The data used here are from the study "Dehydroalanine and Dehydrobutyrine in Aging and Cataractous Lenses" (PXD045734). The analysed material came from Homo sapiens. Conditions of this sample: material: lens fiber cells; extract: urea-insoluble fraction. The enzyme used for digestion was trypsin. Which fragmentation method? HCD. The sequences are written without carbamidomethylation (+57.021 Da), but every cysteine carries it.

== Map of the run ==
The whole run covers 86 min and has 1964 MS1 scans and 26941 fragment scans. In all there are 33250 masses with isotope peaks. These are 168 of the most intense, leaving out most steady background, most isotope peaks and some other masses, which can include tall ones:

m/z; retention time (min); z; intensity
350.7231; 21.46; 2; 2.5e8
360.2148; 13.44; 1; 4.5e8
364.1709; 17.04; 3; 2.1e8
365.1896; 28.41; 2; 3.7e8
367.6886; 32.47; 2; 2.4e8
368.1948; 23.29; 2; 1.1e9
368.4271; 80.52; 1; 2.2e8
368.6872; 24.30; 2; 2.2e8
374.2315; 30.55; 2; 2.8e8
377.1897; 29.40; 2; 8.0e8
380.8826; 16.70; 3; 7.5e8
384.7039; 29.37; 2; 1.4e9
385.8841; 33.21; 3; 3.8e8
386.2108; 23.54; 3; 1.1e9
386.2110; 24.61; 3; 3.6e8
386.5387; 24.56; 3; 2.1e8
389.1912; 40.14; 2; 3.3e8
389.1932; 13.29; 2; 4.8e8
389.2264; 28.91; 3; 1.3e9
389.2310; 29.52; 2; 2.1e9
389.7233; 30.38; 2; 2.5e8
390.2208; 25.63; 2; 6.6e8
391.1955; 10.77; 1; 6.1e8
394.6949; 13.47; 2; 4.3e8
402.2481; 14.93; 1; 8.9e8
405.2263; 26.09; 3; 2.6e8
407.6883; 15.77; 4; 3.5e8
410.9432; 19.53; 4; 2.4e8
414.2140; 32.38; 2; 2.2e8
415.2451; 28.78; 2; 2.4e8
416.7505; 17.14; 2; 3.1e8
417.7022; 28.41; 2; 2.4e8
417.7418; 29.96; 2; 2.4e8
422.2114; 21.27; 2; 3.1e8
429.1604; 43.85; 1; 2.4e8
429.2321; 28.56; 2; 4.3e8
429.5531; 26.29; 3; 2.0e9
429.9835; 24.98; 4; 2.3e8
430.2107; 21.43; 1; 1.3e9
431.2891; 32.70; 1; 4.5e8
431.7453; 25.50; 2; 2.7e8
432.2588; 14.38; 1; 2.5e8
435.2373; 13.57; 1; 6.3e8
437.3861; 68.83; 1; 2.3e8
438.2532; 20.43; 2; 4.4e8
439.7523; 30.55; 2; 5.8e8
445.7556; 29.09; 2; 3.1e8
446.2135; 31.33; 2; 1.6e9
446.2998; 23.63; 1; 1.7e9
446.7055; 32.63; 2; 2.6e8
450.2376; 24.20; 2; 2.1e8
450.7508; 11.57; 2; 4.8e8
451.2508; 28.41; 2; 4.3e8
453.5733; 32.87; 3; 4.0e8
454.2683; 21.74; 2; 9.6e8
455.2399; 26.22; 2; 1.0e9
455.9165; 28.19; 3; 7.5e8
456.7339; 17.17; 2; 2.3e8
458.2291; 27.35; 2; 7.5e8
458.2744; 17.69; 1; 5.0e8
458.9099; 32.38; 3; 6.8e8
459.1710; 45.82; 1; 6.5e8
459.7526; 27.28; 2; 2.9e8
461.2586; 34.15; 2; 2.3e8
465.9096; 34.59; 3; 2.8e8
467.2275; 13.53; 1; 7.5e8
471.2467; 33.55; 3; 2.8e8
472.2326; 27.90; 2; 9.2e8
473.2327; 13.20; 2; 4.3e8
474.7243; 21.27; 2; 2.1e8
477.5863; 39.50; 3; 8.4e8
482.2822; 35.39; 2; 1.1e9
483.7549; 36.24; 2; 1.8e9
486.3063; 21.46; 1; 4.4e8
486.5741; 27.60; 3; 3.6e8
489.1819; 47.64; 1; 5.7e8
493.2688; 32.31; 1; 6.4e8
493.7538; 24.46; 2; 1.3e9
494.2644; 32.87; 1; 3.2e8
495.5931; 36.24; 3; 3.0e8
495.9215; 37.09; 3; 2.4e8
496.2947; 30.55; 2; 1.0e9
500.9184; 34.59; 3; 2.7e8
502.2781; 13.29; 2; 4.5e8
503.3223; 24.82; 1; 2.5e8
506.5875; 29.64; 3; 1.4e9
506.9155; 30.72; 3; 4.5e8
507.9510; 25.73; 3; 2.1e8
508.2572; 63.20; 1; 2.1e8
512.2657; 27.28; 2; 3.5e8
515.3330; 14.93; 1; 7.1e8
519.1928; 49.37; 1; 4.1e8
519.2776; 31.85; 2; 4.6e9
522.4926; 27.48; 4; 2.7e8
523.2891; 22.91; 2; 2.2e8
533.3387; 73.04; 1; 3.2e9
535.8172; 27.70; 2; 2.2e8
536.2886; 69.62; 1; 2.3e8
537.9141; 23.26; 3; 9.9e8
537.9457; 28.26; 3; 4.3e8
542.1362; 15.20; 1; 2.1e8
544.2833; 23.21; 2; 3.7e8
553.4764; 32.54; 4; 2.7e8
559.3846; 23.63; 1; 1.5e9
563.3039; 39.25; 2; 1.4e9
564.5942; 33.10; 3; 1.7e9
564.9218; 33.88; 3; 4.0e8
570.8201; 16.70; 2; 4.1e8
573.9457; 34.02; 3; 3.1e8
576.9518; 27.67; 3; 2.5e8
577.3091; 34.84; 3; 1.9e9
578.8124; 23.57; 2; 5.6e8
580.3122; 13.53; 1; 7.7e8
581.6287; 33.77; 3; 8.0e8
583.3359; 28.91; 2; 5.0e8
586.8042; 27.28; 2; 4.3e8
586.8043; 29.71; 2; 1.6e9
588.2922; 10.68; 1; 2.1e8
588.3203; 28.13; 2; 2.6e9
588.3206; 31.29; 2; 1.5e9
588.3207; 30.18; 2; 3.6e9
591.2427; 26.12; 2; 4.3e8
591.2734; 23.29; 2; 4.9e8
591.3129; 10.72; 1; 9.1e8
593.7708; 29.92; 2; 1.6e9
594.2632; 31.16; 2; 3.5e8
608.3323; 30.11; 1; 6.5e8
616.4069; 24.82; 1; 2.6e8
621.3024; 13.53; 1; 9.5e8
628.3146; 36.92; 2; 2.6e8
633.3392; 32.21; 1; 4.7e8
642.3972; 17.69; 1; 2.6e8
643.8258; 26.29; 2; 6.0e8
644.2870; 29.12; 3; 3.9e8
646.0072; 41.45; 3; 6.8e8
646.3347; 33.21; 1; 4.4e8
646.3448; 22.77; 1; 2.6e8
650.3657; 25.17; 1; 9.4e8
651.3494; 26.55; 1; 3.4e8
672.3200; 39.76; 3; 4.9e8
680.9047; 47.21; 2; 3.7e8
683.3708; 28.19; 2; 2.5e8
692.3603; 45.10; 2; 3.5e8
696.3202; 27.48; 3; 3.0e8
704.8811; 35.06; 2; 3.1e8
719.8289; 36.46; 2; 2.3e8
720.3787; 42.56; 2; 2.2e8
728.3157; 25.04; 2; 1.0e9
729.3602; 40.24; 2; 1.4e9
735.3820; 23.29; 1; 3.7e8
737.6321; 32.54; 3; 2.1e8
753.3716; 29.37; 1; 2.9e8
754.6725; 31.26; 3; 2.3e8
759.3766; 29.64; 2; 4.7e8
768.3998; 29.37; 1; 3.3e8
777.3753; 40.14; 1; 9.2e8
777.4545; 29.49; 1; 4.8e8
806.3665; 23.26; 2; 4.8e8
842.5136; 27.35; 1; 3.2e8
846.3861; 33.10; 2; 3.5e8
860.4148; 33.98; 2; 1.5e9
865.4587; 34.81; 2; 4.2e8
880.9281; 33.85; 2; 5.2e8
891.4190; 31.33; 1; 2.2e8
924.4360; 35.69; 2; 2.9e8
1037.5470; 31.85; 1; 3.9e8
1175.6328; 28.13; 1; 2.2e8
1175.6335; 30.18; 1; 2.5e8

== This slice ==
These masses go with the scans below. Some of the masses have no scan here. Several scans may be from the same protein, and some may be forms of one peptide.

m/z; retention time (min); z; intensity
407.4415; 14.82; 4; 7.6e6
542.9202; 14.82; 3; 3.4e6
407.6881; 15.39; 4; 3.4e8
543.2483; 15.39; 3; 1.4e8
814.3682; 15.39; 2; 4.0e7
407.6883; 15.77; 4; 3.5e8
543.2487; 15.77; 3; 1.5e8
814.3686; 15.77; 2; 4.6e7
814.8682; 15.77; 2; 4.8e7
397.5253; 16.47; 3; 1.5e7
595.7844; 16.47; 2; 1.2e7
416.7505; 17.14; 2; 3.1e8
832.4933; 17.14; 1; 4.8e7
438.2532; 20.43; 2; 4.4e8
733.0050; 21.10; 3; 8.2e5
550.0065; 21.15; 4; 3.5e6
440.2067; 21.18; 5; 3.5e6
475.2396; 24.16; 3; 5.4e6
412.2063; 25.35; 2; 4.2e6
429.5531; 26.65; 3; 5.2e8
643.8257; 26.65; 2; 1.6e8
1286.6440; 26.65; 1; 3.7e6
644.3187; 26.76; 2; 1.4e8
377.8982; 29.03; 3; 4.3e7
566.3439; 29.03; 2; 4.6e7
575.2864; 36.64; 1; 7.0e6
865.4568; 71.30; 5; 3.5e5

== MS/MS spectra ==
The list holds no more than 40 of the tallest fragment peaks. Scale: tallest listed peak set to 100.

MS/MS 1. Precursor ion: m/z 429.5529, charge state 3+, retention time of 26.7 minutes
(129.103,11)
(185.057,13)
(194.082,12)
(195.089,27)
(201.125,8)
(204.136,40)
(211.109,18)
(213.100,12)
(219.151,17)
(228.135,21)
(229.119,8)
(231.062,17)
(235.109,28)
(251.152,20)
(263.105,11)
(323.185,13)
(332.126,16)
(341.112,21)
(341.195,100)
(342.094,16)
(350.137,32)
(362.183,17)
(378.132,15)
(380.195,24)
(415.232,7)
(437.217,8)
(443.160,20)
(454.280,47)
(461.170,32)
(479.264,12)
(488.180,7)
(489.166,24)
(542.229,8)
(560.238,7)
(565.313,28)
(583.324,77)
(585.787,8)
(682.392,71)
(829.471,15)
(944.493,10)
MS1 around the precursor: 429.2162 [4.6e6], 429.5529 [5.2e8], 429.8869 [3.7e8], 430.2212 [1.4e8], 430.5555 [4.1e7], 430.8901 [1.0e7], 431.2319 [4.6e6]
Best candidate: VQDDFVEIHGK
P(correct): 0.99
From: Alpha-crystallin A chain (CRYAA, P02489)
What each peak is:
341.20 → y3+
583.32 → y5+
682.39 → y6+
454.28 → y4+
204.14 → y2+
235.11 → internal DF-CO
565.31 → y5-H2O+
195.09 → internal HG
380.20 → internal EIH
228.14 → b2+
251.15 → internal IH
211.11 → b2-NH3+
362.18 → internal EIH-H2O
231.06 → internal DD
378.13 → internal DDF
323.19 → y3-H2O+
479.26 → internal VEIH
263.11 → internal DF
129.10 → y1-H2O+
944.49 → y8+
201.13 → internal VE-CO
437.22 → internal EIHG
229.12 → internal VE
415.23 → y7++

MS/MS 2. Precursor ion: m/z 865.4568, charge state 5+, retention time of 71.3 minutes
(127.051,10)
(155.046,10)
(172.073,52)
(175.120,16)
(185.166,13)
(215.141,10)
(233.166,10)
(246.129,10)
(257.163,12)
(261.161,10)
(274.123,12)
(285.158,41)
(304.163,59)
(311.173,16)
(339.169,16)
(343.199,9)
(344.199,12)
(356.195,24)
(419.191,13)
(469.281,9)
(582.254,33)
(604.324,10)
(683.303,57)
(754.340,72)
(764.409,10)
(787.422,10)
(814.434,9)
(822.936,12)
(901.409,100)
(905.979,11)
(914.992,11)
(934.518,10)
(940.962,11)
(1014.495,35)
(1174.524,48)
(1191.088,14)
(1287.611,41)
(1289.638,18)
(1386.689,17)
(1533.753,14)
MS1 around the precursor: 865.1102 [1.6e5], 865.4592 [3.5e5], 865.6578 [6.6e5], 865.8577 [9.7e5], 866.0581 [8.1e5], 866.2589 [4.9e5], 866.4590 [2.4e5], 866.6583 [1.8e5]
Best candidate: GNLALNTLHPAVSVGQ[Deamidated]ATTVEIFLTLQFVLCIFATYDER
P(correct): 0.65
Other candidates: GNLALN[Deamidated]TLHPAVSVGQATTVEIFLTLQFVLCIFATYDER (prob. 0.15)
From: Lens fiber major intrinsic protein (MIP, P30301), if the peptide is right
What each peak is (top candidate):
901.41 → y7+
754.34 → y6+
304.16 → y2+
683.30 → y5+
172.07 → b2+
1174.52 → y9+
285.16 → b3+
1287.61 → y10+
1014.50 → y8+
582.25 → y4+
356.20 → b4+
1386.69 → y11+
175.12 → y1+
339.17 → b4-NH3+
1533.75 → y12+
419.19 → y3+
257.16 → a3+
822.94 → b17++
274.12 → internal LC
914.99 → b19-H2O++
787.42 → b16++
215.14 → internal TL
934.52 → b9+
155.05 → b2-NH3+
261.16 → internal IF
233.17 → internal IF-CO
246.13 → internal LC-CO
343.20 → internal TLQ
814.43 → b17-NH3++
469.28 → b5+

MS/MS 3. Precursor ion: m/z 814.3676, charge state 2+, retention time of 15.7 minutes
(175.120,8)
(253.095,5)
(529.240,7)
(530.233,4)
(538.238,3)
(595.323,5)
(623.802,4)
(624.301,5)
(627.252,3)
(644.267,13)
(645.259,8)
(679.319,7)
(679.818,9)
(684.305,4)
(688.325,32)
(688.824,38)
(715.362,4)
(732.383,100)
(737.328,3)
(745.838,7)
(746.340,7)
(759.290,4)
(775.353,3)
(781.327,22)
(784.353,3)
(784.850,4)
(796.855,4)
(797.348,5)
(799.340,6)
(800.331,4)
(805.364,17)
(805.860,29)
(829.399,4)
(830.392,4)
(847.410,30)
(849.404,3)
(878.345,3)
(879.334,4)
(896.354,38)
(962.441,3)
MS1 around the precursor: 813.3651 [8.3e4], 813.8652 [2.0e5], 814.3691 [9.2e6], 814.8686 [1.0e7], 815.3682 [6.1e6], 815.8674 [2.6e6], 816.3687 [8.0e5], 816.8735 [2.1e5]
Best candidate: HN[Deamidated]ERQDDHGYISR
P(correct): 0.99
From: Alpha-crystallin A chain (CRYAA, P02489)
What each peak is:
732.38 → y6+
896.35 → b7+
688.82 → y11++ isotope
688.33 → y11++
847.41 → y7+
805.86 → precursor-NH3++
781.33 → b6+
805.36 → precursor-H2O++
679.82 → y11-H2O++ isotope
175.12 → y1+
746.34 → y12++ isotope
745.84 → y12++
679.32 → y11-H2O++
529.24 → internal N[Deamidated]ERQ
624.30 → y10++ isotope
253.10 → b2+
595.32 → y5+
879.33 → b7-NH3+
623.80 → y10++
715.36 → y6-NH3+
829.40 → y7-H2O+
538.24 → b4+
878.35 → b7-H2O+
737.33 → y12-NH3++
627.25 → b10++
962.44 → y8+

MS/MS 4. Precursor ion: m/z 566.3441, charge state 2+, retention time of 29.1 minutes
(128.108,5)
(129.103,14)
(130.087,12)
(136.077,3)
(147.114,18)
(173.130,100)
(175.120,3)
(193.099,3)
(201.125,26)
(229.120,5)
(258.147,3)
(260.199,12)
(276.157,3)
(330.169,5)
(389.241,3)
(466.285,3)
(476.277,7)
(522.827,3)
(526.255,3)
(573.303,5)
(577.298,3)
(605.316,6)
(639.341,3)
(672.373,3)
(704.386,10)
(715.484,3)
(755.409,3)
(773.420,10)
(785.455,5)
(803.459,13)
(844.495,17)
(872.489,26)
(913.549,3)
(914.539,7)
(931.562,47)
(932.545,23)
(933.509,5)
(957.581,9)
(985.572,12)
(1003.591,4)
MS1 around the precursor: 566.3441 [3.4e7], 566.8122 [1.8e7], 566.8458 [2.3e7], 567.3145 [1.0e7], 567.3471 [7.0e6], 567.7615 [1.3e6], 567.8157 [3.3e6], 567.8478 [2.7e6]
Best candidate: SISERLSVLK
P(correct): 0.99
From: Lens fiber major intrinsic protein (MIP, P30301)
What each peak is:
173.13 → a2+
931.56 → y8+
201.13 → b2+
872.49 → b8+
147.11 → y1+
844.50 → a8+
129.10 → y1-H2O+
260.20 → y2+
985.57 → b9+
130.09 → y1-NH3+
773.42 → b7+
957.58 → a9+
914.54 → y8-NH3+
573.30 → b5+
913.55 → y8-H2O+
715.48 → y6+
466.29 → y8++
522.83 → y9++
755.41 → b7-H2O+
Probably mixed in: TVEVVESIEK [z=2] - y2+ 276.16, b3+ 330.17, y3+ 389.24, y4+ 476.28, y5+ 605.32, y6+ 704.39, y7+ 803.46

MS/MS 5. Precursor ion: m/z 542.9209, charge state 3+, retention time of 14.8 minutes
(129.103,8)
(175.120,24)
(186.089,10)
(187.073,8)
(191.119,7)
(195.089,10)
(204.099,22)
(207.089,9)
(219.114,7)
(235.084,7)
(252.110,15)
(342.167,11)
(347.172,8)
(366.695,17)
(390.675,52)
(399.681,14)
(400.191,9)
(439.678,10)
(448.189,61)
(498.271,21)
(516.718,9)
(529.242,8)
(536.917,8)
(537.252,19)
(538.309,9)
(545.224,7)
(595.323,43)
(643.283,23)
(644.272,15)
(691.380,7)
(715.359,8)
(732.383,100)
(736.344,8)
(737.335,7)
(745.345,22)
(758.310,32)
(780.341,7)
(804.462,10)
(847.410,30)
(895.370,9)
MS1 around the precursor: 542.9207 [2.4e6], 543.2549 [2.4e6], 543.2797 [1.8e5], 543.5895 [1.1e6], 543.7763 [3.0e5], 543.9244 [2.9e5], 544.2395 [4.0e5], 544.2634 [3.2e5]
Against scan 3, the neutral mass is about 0.98 Da lighter. Recurring here: that scan's y1+, y5+, y6+ and y7+. Shifted by that mass, divided by the ion's charge: that scan's b2+ to 252.11, b4+ to 537.25, b6+ to 780.34, b7+ to 895.37, y12++ to 745.35.
Best candidate: HNERQDDHGYISR
P(correct): 0.99
From: Alpha-crystallin A chain (CRYAA, P02489)
What each peak is:
732.38 → y6+
448.19 → b7++
390.68 → b6++
595.32 → y5+
847.41 → y7+
175.12 → y1+
745.35 → y12++
537.25 → b4+
366.70 → y6++
252.11 → b2+
195.09 → internal HG
439.68 → b7-NH3++
516.72 → b8++
895.37 → b7+
736.34 → y12-H2O++
529.24 → internal ERQD
536.92 → precursor-H2O+++
715.36 → y6-NH3+
780.34 → b6+
235.08 → b2-NH3+
545.22 → b9++

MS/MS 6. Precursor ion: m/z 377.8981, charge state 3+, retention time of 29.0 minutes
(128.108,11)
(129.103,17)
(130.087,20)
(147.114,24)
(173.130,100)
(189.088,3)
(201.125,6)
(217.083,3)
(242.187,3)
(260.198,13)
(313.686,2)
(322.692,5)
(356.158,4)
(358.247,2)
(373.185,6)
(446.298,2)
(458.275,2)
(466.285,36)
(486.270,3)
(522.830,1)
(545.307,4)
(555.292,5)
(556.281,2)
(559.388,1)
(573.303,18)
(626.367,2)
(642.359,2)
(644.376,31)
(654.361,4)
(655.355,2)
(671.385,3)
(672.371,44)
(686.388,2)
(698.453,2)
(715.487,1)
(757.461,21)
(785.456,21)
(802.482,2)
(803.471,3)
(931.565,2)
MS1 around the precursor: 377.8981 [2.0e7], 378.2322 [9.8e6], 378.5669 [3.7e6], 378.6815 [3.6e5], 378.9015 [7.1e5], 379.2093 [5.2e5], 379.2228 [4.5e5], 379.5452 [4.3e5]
Same neutral mass as scan 4, in a different charge state and at about the same time. The peaks in common include scan 4's b2+, b5+, y1+, y2+, y6+, y8+, y8++ and y9++.
Best candidate: SISERLSVLK
P(correct): 0.99
From: Lens fiber major intrinsic protein (MIP, P30301)
What each peak is:
173.13 → a2+
466.29 → y8++
147.11 → y1+
130.09 → y1-NH3+
573.30 → b5+
129.10 → y1-H2O+
260.20 → y2+
201.13 → b2+
373.19 → internal SER
555.29 → b5-H2O+
545.31 → a5+
486.27 → internal ISER
242.19 → y2-H2O+
189.09 → internal SE-CO
217.08 → internal SE
556.28 → b5-NH3+
358.25 → y6++
931.57 → y8+
446.30 → y4+
686.39 → b6+
559.39 → y5+
522.83 → y9++
715.49 → y6+

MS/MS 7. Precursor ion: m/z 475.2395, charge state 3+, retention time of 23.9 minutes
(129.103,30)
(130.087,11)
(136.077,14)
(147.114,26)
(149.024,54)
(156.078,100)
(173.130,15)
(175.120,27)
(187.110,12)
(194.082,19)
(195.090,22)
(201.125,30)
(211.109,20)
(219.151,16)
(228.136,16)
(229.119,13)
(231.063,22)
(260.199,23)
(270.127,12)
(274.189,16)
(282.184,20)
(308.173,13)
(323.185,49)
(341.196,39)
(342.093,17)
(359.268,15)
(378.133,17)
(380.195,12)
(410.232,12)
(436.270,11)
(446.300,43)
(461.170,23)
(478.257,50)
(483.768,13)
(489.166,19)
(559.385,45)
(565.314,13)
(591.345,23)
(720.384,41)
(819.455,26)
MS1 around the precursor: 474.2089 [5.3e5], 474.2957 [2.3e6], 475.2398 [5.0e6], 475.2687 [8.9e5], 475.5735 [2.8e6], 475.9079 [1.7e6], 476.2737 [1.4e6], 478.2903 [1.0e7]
Against scan 1, this peptide measures about 137.06 Da heavier. Recurring here: that scan's b2+. Moved by the same mass: that scan's y2+ to 341.20 (y3+ here), y3+ to 478.26 (y4+ here), y4+ to 591.35 (y5+ here), y5+ to 720.38 (y6+ here), y6+ to 819.46 (y7+ here).
Best candidate: VQDDFVEIHGKH
P(correct): 0.99
From: Alpha-crystallin A chain (CRYAA, P02489)
What each peak is:
156.08 → y1+
478.26 → y4+
323.19 → y3-H2O+
720.38 → y6+
341.20 → y3+
819.46 → y7+
591.35 → y5+
211.11 → b2-NH3+
378.13 → internal DDF
228.14 → b2+
308.17 → internal IHG
483.77 → y8++
410.23 → y7++
380.20 → internal EIH
436.27 → internal IHGK

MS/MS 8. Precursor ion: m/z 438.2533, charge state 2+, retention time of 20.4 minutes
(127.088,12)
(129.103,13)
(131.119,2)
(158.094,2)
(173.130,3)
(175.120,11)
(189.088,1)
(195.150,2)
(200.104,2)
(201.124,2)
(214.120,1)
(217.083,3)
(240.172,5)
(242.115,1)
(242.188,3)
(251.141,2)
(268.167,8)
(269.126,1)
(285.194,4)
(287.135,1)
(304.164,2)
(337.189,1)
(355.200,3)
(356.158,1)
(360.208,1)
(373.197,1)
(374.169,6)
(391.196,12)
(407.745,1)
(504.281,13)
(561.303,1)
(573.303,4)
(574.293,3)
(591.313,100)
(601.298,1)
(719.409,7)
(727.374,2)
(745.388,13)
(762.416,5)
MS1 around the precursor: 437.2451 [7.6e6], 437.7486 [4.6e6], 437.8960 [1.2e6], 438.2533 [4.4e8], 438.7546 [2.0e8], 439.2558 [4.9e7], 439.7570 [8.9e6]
Best candidate: LK[Carbamyl]SISER
P(correct): 0.50
Other candidates: [Carbamyl]-LKSISER (prob. 0.40)
From: Lens fiber major intrinsic protein (MIP, P30301)
What each peak is (top candidate):
591.31 → y5+
745.39 → y6-NH3+
504.28 → y4+
391.20 → y3+
175.12 → y1+
268.17 → b2-NH3+
374.17 → y3-NH3+
762.42 → y6+
285.19 → b2+
573.30 → y5-H2O+
173.13 → internal SI-CO
217.08 → internal SE
355.20 → b3-NH3+
304.16 → y2+
158.09 → y1-NH3+
201.12 → internal SI
373.20 → y6-NH3++
287.14 → y2-NH3+
189.09 → internal SE-CO

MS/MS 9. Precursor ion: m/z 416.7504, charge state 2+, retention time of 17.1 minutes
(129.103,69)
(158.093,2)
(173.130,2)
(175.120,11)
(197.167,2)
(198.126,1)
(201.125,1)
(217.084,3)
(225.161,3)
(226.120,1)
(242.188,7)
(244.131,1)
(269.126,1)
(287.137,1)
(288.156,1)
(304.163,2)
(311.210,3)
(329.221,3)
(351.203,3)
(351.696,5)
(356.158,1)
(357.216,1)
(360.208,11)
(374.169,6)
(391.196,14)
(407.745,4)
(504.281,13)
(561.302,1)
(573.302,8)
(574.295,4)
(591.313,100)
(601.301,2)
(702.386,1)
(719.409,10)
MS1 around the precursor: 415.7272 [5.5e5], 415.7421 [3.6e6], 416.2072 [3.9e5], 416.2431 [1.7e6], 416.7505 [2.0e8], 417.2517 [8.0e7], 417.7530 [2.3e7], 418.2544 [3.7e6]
Best candidate: LKSISER
P(correct): 0.99
From: Lens fiber major intrinsic protein (MIP, P30301)
What each peak is:
591.31 → y5+
391.20 → y3+
504.28 → y4+
360.21 → y6++
175.12 → y1+
719.41 → y6+
573.30 → y5-H2O+
242.19 → b2+
374.17 → y3-NH3+
351.70 → y6-NH3++
407.75 → precursor-H2O++
351.20 → y6-H2O++
329.22 → b3+
311.21 → b3-H2O+
225.16 → b2-NH3+
217.08 → internal SE
158.09 → y1-NH3+
304.16 → y2+
173.13 → internal SI-CO
702.39 → y6-NH3+
201.13 → internal SI
244.13 → y4-NH3++
287.14 → y2-NH3+
288.16 → internal SIS

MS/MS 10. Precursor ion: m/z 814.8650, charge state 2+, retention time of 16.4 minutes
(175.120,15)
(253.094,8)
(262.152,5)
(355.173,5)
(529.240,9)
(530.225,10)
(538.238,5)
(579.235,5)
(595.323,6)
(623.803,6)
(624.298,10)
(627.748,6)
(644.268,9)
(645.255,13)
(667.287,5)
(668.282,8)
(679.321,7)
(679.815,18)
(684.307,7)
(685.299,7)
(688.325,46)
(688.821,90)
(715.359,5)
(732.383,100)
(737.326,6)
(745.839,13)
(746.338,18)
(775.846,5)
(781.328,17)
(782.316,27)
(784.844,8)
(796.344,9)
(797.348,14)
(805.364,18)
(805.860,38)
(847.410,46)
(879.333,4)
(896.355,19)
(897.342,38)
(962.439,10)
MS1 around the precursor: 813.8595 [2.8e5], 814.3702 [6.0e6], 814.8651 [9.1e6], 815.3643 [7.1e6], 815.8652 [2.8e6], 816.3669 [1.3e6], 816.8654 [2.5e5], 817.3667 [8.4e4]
Best candidate: HN[Deamidated]ERQ[Deamidated]DDHGYISR
P(correct): 0.45
Other candidates: HN[Deamidated]ERQDDHGYISR via the M+1 peak (prob. 0.45)
From: Alpha-crystallin A chain (CRYAA, P02489)
What each peak is (top candidate):
732.38 → y6+
688.82 → y11++
847.41 → y7+
805.86 → precursor-H2O++
897.34 → b7+
782.32 → b6+
679.82 → y11-H2O++
746.34 → y12++
175.12 → y1+
962.44 → y8+
530.23 → internal N[Deamidated]ERQ[Deamidated]
624.30 → y10++
253.09 → b2+
737.33 → y12-H2O++
595.32 → y5+
627.75 → b10++
538.24 → b4+
667.29 → b5+
262.15 → y2+
715.36 → y6-NH3+
879.33 → b7-H2O+

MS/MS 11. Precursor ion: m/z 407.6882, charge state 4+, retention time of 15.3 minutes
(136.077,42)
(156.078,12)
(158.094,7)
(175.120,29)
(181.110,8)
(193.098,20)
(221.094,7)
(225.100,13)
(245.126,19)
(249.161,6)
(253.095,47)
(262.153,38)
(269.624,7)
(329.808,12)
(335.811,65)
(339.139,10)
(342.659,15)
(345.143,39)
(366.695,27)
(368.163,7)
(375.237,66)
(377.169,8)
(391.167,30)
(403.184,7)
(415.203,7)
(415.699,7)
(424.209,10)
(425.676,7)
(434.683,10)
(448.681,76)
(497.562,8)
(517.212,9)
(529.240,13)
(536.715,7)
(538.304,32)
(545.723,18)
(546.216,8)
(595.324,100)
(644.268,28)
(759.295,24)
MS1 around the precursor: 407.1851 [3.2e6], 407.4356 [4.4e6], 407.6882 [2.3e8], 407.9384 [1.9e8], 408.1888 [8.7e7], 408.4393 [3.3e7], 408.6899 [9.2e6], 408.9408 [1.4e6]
Same neutral mass as scan 3, at another charge and at about the same time. Recurring here: scan 3's b2+, y1+ and y5+.
Best candidate: HN[Deamidated]ERQDDHGYISR
P(correct): 0.95
From: Alpha-crystallin A chain (CRYAA, P02489)
What each peak is:
595.32 → y5+
448.68 → b7++
375.24 → y3+
253.10 → b2+
136.08 → immonium Y
345.14 → b8+++
262.15 → y2+
538.30 → y4+
391.17 → b6++
175.12 → y1+
366.70 → y6++
193.10 → internal GY-CO
245.13 → y2-NH3+
545.72 → b9++
225.10 → a2+
529.24 → internal N[Deamidated]ERQ
424.21 → y7++
517.21 → b8++
497.56 → y12+++
158.09 → y1-NH3+
403.18 → precursor-H2O++++
415.70 → y7-NH3++
415.20 → y7-H2O++
536.72 → b9-H2O++
221.09 → internal GY
269.62 → b4++

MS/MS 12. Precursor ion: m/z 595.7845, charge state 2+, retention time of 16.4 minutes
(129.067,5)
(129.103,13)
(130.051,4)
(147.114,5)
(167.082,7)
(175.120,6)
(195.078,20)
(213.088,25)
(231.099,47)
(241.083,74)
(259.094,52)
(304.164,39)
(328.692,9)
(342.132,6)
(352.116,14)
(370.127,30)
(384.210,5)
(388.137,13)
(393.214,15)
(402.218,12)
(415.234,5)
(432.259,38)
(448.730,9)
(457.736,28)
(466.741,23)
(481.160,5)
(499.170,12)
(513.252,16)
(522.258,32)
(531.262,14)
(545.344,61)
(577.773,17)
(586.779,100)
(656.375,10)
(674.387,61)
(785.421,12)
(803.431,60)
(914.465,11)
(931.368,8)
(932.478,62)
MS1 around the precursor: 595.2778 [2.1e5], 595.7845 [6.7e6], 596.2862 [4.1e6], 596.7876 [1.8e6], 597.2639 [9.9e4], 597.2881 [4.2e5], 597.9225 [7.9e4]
Best candidate: EEEER[Deamidated]WRR
P(correct): 0.85
From: Formin-binding protein 4 (FNBP4, Q8N3X1)
What each peak is:
586.78 → precursor-H2O++
241.08 → b2-H2O+
932.48 → y6+
674.39 → y4+
803.43 → y5+
259.09 → b2+
231.10 → a2+
522.26 → y7-H2O++
370.13 → b3-H2O+
457.74 → y6-H2O++
466.74 → y6++
393.21 → y5-H2O++
531.26 → y7++
388.14 → b3+
499.17 → b4-H2O+
785.42 → y5-H2O+
402.22 → y5++
914.47 → y6-H2O+
656.38 → y4-H2O+
175.12 → y1+

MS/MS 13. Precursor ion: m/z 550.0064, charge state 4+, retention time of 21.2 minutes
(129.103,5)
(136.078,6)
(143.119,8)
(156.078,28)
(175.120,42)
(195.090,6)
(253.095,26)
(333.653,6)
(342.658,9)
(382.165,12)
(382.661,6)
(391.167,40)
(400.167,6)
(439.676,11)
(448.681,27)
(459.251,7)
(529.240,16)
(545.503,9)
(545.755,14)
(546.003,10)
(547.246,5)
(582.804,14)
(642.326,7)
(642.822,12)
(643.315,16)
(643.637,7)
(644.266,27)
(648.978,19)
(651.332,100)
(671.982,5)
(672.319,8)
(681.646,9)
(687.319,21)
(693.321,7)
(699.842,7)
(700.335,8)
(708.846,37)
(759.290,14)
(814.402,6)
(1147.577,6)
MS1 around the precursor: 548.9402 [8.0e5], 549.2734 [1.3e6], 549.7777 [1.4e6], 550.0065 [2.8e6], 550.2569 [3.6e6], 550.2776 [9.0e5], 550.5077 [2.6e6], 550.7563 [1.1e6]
Relative to scan 11, this peptide measures about 569.27 Da heavier. The peaks in common include that scan's b2+, b6++, b7++ and y1+. Shifted by that mass, divided by the ion's charge: that scan's y6++ to 651.33 (y10++ here), y7++ to 708.85 (y11++ here), y12+++ to 687.32 (y16+++ here).
Best candidate: HN[Deamidated]ERQDDHGYISREFHR
P(correct): 0.95
From: Alpha-crystallin A chain (CRYAA, P02489)
What each peak is:
651.33 → y10++
175.12 → y1+
391.17 → b6++
708.85 → y11++
448.68 → b7++
253.10 → b2+
687.32 → y16+++
648.98 → y15+++
529.24 → internal N[Deamidated]ERQ
582.80 → y9++
545.76 → precursor-NH3++++
382.17 → b6-H2O++
642.82 → y10-NH3++
439.68 → b7-H2O++
546.00 → precursor-NH3++++ isotope
545.50 → precursor-H2O++++
700.34 → y11-NH3++
642.33 → y10-H2O++
699.84 → y11-H2O++
459.25 → y3+
814.40 → y6-NH3+
1147.58 → y9-NH3+
136.08 → immonium Y
195.09 → internal HG
333.65 → b5++

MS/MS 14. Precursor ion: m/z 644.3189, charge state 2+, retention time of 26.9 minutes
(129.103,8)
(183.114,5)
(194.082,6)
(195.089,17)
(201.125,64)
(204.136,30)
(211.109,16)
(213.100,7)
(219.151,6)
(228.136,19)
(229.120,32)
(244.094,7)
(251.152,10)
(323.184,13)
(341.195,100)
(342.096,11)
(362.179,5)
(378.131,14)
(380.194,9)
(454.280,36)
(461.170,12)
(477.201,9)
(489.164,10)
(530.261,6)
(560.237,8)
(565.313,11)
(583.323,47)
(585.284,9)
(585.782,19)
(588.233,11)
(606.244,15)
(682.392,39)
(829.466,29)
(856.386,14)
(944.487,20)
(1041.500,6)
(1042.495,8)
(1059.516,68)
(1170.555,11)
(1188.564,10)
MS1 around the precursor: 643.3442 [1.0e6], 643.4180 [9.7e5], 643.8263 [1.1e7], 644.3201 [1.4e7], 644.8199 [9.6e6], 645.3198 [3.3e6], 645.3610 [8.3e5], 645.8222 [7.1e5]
Against scan 1, the neutral mass is about 0.99 Da heavier. Shared peaks include scan 1's y2+, y3+, y4+, y5+, y6+ and y8+. Shifted by that mass: scan 1's b2+ to 229.12.
Best candidate: VQ[Deamidated]DDFVEIHGK
P(correct): 0.99
From: Alpha-crystallin A chain (CRYAA, P02489)
What each peak is:
341.20 → y3+
1059.52 → y9+
201.13 → a2+
583.32 → y5+
682.39 → y6+
454.28 → y4+
229.12 → b2+
204.14 → y2+
829.47 → y7+
944.49 → y8+
585.78 → y10-H2O++
195.09 → internal HG
211.11 → b2-H2O+
606.24 → b5+
378.13 → internal DDF
323.18 → y3-H2O+
1170.56 → y10-H2O+
565.31 → y5-H2O+
588.23 → b5-H2O+
1188.56 → y10+
251.15 → internal IH
380.19 → internal EIH
477.20 → internal DDFV
129.10 → y1-H2O+
1042.50 → y9-NH3+
1041.50 → y9-H2O+
530.26 → y9++

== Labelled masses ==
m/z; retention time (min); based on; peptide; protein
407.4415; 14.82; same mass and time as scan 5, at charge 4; HNERQDDHGYISR; CRYAA
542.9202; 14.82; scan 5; HNERQDDHGYISR; CRYAA
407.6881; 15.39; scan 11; HN[Deamidated]ERQDDHGYISR; CRYAA
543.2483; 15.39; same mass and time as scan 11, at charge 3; HN[Deamidated]ERQDDHGYISR; CRYAA
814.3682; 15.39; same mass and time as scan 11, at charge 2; HN[Deamidated]ERQDDHGYISR; CRYAA
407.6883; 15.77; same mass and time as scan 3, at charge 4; HN[Deamidated]ERQDDHGYISR; CRYAA
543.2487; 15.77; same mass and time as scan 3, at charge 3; HN[Deamidated]ERQDDHGYISR; CRYAA
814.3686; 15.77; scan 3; HN[Deamidated]ERQDDHGYISR; CRYAA
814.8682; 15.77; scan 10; HN[Deamidated]ERQ[Deamidated]DDHGYISR (uncertain); CRYAA
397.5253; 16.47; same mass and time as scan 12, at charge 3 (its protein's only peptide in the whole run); EEEER[Deamidated]WRR; FNBP4 (rests on one peptide)
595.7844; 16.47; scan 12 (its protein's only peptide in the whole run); EEEER[Deamidated]WRR; FNBP4 (rests on one peptide)
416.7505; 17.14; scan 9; LKSISER; MIP
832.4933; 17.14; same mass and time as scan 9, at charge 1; LKSISER; MIP
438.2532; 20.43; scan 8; LK[Carbamyl]SISER (site uncertain); MIP
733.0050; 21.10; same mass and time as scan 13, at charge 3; HN[Deamidated]ERQDDHGYISREFHR; CRYAA
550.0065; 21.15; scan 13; HN[Deamidated]ERQDDHGYISREFHR; CRYAA
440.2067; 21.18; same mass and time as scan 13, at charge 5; HN[Deamidated]ERQDDHGYISREFHR; CRYAA
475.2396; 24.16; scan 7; VQDDFVEIHGKH; CRYAA
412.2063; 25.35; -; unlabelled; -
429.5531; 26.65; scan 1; VQDDFVEIHGK; CRYAA
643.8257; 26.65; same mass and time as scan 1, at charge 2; VQDDFVEIHGK; CRYAA
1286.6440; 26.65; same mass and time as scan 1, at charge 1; VQDDFVEIHGK; CRYAA
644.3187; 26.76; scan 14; VQ[Deamidated]DDFVEIHGK; CRYAA
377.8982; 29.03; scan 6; SISERLSVLK; MIP
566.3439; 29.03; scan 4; SISERLSVLK; MIP
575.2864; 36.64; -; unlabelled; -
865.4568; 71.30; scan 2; GNLALNTLHPAVSVGQ[Deamidated]ATTVEIFLTLQFVLCIFATYDER (uncertain); MIP, if the peptide is right

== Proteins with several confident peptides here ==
- Scans 1, 3, 5, 7, 10, 11, 13 and 14: 4 peptides of Alpha-crystallin A chain (CRYAA, P02489). These scans cover residues 89-116 of its 173 residues.
- Scans 4, 6, 8 and 9: 2 peptides of Lens fiber major intrinsic protein (MIP, P30301). These scans cover residues 227-238 of its 263 residues. Scan 2 may belong here too.